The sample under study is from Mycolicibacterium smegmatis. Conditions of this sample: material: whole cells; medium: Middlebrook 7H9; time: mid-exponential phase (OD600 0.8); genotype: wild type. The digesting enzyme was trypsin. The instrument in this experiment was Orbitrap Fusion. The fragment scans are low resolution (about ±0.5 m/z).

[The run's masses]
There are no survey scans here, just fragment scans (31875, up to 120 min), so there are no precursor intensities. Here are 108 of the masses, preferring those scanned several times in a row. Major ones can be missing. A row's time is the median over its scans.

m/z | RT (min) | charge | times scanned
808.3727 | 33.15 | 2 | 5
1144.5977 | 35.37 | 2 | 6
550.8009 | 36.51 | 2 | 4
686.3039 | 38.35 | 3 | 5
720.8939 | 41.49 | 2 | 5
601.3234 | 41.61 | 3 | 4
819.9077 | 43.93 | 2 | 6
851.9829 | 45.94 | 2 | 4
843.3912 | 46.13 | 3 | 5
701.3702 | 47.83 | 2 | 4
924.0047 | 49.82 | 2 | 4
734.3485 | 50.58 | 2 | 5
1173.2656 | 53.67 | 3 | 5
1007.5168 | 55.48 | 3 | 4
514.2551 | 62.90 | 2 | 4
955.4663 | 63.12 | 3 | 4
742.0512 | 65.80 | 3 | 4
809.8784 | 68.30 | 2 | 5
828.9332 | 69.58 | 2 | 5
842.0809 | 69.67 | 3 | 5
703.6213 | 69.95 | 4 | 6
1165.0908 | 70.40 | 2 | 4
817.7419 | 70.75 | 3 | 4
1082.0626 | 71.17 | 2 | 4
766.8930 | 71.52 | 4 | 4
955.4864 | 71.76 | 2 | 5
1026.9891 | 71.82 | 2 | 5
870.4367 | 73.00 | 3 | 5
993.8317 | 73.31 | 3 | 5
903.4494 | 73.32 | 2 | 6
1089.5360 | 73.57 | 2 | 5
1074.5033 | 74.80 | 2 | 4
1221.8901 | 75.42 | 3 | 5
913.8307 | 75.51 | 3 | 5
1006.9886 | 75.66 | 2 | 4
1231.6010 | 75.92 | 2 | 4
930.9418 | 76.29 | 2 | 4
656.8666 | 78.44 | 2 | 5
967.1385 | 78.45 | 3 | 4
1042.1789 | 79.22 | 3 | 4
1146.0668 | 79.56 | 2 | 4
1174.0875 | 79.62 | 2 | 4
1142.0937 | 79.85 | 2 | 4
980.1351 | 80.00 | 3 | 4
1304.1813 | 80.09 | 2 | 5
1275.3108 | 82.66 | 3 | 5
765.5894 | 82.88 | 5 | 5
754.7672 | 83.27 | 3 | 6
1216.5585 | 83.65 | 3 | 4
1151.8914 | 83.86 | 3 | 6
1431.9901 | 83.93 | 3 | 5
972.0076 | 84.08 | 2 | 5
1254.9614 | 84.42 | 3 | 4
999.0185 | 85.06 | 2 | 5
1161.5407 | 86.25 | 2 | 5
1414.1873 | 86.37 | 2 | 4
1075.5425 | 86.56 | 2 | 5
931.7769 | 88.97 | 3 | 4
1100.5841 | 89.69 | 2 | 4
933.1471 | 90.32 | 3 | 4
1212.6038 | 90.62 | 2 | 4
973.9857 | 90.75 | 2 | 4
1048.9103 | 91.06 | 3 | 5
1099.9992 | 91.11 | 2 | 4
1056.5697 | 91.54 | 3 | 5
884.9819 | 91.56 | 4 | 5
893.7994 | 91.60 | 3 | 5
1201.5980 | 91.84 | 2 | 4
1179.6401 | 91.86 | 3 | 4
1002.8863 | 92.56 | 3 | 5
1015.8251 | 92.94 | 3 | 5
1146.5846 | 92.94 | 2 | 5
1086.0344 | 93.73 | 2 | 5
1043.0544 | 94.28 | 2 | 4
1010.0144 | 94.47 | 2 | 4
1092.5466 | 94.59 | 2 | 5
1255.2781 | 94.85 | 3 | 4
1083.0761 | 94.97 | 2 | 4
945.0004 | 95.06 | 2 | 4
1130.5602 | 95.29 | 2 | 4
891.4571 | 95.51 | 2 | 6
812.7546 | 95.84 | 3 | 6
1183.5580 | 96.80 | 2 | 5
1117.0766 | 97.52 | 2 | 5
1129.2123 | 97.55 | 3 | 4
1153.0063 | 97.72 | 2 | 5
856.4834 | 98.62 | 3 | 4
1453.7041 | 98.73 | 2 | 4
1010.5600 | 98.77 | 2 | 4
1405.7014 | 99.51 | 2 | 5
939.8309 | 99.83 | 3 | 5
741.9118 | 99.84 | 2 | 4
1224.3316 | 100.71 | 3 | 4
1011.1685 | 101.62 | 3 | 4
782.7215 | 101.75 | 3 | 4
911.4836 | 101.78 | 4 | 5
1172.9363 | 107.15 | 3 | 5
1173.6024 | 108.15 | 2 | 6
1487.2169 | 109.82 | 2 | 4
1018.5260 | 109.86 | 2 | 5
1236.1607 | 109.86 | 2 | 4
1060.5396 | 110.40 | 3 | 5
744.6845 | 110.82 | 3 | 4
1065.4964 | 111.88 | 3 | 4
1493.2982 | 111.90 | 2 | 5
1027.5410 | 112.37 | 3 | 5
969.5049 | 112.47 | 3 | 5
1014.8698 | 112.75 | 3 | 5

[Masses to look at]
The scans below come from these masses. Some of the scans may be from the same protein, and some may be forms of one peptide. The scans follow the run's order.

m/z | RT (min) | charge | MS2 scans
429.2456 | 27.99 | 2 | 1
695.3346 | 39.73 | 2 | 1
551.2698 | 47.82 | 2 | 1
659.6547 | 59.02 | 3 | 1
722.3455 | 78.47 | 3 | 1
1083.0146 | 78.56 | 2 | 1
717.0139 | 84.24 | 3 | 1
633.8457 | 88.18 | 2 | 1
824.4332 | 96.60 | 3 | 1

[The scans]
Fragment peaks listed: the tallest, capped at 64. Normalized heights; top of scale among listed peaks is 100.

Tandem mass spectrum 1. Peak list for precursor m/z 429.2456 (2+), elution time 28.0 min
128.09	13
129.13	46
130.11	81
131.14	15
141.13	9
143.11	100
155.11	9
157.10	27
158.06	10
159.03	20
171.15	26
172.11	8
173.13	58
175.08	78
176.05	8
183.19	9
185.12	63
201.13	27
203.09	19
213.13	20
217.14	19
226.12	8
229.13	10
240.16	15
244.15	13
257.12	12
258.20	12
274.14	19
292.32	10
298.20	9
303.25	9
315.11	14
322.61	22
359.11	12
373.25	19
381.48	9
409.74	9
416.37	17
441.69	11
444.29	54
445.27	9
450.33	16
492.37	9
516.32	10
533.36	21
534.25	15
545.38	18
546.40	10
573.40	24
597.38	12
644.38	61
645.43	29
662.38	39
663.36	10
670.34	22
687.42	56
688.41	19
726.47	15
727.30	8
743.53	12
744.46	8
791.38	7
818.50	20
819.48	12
Labelled peaks:
y1: 175.08
y2: 274.14
y3: 373.25
y4: 444.29
y5: 573.40
y6: 687.42
b2: 171.15
y1-H2O: 157.10
y6-NH3: 670.34
a2: 143.11
a3 or y2-NH3: 257.12
y4 13C: 445.27
y6 13C: 688.41
Putative IDs:
1. GLNEAVVR (almost certain)
From: FeS assembly protein SufB (sufB, A0QWZ9)

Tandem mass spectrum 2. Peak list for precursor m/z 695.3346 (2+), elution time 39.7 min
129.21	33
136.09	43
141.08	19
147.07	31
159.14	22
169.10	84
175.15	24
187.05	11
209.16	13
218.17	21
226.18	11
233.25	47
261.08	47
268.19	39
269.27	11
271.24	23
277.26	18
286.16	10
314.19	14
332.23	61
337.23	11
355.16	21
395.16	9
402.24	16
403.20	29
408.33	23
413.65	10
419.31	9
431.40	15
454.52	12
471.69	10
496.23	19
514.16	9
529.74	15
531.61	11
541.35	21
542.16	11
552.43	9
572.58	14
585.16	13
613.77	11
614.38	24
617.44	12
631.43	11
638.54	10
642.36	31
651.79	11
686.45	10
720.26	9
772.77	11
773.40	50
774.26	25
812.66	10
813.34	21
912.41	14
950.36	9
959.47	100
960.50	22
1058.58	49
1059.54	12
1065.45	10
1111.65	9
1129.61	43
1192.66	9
Labelled peaks:
y1: 147.07
y2: 218.17
y3: 355.16
y5: 541.35
y6: 642.36
y7: 773.40
y8: 959.47
y9: 1058.58
y10: 1129.61
b2: 261.08
b3: 332.23
b4: 431.40
b5: 617.44
y1-H2O: 129.21
y3-H2O: 337.23
b3-H2O: 314.19
a2: 233.25
a4: 403.20
precursor-H2O²⁺: 686.45
W immonium: 159.14
y7 13C: 774.26
y8 13C: 960.50
y9 13C: 1059.54
Putative IDs:
1. YPAVWMTGEHAK (almost certain)
From: FeS assembly protein SufB (sufB, A0QWZ9)

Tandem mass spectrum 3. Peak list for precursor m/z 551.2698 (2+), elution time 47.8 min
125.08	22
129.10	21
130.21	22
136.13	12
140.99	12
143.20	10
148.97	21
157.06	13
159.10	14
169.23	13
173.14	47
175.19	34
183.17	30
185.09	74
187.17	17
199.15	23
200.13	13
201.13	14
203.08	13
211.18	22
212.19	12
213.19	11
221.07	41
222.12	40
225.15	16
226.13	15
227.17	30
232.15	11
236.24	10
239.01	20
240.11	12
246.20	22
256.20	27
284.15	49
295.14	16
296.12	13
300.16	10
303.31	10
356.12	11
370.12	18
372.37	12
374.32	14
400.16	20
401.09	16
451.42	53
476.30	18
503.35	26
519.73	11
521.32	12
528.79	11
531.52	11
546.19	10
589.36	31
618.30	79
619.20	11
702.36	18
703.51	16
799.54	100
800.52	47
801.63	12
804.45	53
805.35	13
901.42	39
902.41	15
Labelled peaks:
y1: 175.19
y2: 303.31
y3: 374.32
y4: 503.35
y5: 618.30
y6: 804.45
y7: 901.42
y7²⁺: 451.42
b2: 201.13
b7: 799.54
b2-H2O: 183.17
a2: 173.14
W immonium: 159.10
y5 13C: 619.20
b7 13C: 800.52
y6 13C: 805.35
y7 13C: 902.41
Putative IDs:
1. SLPWDEAQR (almost certain)
From: 3-oxoacyl-[acyl-carrier-protein] reductase MabA (MSMEI_0584, I7F643)

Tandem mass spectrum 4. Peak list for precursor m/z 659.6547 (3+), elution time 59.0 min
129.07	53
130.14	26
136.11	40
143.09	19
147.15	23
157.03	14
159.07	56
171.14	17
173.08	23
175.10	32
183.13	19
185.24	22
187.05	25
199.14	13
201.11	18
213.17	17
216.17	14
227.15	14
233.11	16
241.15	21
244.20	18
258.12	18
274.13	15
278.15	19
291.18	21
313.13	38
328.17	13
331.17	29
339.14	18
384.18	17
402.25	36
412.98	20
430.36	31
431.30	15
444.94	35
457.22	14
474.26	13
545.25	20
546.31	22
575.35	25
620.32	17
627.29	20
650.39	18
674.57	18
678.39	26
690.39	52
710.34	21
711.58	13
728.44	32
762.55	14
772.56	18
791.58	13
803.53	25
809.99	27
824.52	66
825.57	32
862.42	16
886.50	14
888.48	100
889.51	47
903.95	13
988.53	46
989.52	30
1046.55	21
Labelled peaks:
y1: 147.15
y3: 291.18
y6: 575.35
y7: 690.39
y8: 803.53
y8²⁺: 402.25
b7: 627.29
b8: 728.44
b9²⁺: 430.36
b10: 988.53
y1-H2O: 129.07
y2-H2O: 216.17
W immonium: 159.07
Putative IDs:
1. ARAEAGATMEWIDGNIGSK (almost certain)
From: FeS assembly protein SufB (sufB, A0QWZ9)

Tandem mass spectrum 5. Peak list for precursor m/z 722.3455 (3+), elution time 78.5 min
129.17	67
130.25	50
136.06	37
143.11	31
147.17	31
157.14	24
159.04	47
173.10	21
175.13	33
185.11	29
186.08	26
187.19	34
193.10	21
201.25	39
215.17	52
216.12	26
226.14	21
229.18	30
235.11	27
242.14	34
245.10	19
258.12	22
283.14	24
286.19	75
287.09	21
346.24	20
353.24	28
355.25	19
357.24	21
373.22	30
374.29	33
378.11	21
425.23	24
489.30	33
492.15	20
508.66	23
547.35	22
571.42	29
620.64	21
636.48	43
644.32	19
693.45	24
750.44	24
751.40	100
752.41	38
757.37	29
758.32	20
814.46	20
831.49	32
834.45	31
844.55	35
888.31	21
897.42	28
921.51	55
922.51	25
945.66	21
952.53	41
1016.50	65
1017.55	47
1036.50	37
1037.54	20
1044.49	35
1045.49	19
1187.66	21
Labelled peaks:
y1: 147.17
y3: 374.29
y4: 489.30
y4²⁺: 245.10
y5: 636.48
y6: 751.40
y8: 921.51
y9: 1036.50
y16²⁺: 897.42
b2: 226.14
b3: 373.22
b3²⁺: 187.19
b5: 571.42
b5²⁺: 286.19
b6: 757.37
b7: 814.46
b9: 1016.50
b9²⁺: 508.66
y1-H2O: 129.17
y2-H2O: 242.14
y3-NH3: 357.24
b3-H2O: 355.25
W immonium: 159.04
y6 13C: 752.41
y8 13C: 922.51
b9 13C: 1017.55
y9 13C: 1037.54
Putative IDs:
1. KPM[+15.9949]PTWGSDLDGIDFDNIK (almost certain)
From: FeS assembly protein SufB (sufB, A0QWZ9)

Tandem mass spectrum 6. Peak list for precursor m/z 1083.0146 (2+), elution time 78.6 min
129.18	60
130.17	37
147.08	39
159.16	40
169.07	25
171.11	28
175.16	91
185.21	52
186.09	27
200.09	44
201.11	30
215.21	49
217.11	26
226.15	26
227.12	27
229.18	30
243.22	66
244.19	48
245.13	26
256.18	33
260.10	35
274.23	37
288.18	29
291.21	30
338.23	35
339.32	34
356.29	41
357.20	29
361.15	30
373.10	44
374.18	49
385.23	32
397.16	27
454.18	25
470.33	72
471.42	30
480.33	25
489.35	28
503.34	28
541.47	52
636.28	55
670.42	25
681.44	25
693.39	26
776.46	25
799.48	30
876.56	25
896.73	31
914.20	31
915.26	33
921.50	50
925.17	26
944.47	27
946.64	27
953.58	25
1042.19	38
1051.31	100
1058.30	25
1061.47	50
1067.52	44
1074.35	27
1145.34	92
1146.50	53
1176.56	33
The same neutral mass as scan 5, at another charge and at about the same time. Shared peaks include that scan's b2, b3, y1, y3, y4, y5 and y8.
Labelled peaks:
y1: 147.08
y2: 260.10
y3: 374.18
y4: 489.35
y5: 636.28
y8: 921.50
b2: 226.15
b3: 373.10
b4: 470.33
b17²⁺: 953.58
W immonium: 159.16
b4 13C: 471.42
Putative IDs:
1. KPM[+15.9949]PTWGSDLDGIDFDNIK (almost certain)
From: FeS assembly protein SufB (sufB, A0QWZ9)

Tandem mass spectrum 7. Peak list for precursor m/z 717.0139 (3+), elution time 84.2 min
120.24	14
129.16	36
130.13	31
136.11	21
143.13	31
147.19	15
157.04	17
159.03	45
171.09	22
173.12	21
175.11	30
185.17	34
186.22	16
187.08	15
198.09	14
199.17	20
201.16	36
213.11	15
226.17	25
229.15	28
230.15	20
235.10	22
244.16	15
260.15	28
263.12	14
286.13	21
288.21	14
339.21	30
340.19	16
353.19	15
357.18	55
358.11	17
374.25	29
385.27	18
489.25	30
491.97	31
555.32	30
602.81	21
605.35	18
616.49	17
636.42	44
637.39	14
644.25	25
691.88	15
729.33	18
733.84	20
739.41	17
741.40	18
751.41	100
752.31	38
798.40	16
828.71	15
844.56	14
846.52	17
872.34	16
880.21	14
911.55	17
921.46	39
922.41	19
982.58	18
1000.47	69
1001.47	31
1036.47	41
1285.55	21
Against scan 6, this peptide measures about 15.99 Da lighter. Shared peaks include that scan's b2, y1, y2, y3, y4, y5 and y8. Moved by the same mass: that scan's b3 to 357.18.
Labelled peaks:
y1: 147.19
y2: 260.15
y3: 374.25
y4: 489.25
y5: 636.42
y6: 751.41
y8: 921.46
y9: 1036.47
b2: 226.17
b3: 357.18
b5: 555.32
b6: 741.40
b7: 798.40
b9: 1000.47
b12: 1285.55
y1-H2O: 129.16
y7-H2O: 846.52
b3-H2O: 339.21
b9-H2O²⁺: 491.97
a2: 198.09
W immonium: 159.03
b3 13C: 358.11
y5 13C: 637.39
y6 13C: 752.31
y8 13C: 922.41
b9 13C: 1001.47
Putative IDs:
1. KPMPTWGSDLDGIDFDNIK (almost certain)
From: FeS assembly protein SufB (sufB, A0QWZ9)

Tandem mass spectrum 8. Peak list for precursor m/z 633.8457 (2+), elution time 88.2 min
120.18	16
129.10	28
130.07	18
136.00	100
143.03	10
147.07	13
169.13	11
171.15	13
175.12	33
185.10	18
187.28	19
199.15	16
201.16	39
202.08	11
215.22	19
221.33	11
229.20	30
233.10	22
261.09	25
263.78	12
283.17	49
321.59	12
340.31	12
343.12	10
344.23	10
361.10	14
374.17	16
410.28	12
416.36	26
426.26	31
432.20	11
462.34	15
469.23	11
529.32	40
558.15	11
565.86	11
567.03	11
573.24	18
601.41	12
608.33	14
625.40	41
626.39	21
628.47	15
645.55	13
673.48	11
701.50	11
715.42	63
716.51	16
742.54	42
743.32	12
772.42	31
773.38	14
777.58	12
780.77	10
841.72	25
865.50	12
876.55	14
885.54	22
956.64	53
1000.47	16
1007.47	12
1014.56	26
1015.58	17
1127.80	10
Labelled peaks:
y1: 175.12
y4: 416.36
y5: 529.32
y6: 628.47
y7: 742.54
y8: 841.72
y9: 956.64
b3: 426.26
a2: 283.17
F immonium: 120.18
Putative IDs:
1. YFDVNVLAAVR (almost certain)
From: 3-oxoacyl-[acyl-carrier-protein] reductase MabA (MSMEI_0584, I7F643)

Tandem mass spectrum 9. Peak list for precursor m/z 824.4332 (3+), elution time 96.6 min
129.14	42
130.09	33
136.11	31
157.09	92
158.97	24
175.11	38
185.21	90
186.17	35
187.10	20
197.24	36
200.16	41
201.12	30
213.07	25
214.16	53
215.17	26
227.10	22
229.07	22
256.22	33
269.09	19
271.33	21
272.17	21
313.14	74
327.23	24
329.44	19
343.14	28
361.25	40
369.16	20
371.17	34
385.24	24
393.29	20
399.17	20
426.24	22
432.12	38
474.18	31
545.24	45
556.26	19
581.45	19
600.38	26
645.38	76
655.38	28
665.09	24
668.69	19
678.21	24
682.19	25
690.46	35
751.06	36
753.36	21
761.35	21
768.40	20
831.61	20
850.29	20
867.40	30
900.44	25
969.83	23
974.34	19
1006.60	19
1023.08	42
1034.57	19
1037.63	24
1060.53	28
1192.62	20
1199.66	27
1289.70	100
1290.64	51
Labelled peaks:
y6: 690.46
y10: 1192.62
y11: 1289.70
y11²⁺: 645.38
b2: 185.21
b3: 313.14
b4: 426.24
y1-H2O: 129.14
b8-H2O: 768.40
a2: 157.09
Y immonium: 136.11
y11 13C: 1290.64
Putative IDs:
1. AIQIASDSAIVIPEEMIHYGVSK (highly likely)
From: 3-oxoacyl-[acyl-carrier-protein] reductase MabA (MSMEI_0584, I7F643)

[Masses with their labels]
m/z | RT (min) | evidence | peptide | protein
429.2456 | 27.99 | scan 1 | GLNEAVVR | sufB
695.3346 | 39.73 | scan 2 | YPAVWMTGEHAK | sufB
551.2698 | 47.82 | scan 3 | SLPWDEAQR | 3-oxoacyl-[acyl-carrier-protein] reductase MabA (I7F643)
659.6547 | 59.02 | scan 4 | ARAEAGATMEWIDGNIGSK | sufB
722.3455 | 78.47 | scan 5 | KPM[+15.9949]PTWGSDLDGIDFDNIK | sufB
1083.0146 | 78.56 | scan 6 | KPM[+15.9949]PTWGSDLDGIDFDNIK | sufB
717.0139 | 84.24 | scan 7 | KPMPTWGSDLDGIDFDNIK | sufB
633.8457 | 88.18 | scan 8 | YFDVNVLAAVR | 3-oxoacyl-[acyl-carrier-protein] reductase MabA (I7F643)
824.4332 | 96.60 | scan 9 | AIQIASDSAIVIPEEMIHYGVSK | 3-oxoacyl-[acyl-carrier-protein] reductase MabA (I7F643)

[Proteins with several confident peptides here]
- Scans 1, 2, 4, 5, 6 and 7: 4 peptides of FeS assembly protein SufB (sufB, A0QWZ9). These scans cover residues 39-46, 72-90, 288-306 and 311-322 of its 477 residues.
- Scans 3, 8 and 9: 3 peptides of 3-oxoacyl-[acyl-carrier-protein] reductase MabA (MSMEI_0584, I7F643). These scans cover residues 105-115, 132-154 and 199-207 of its 260 residues.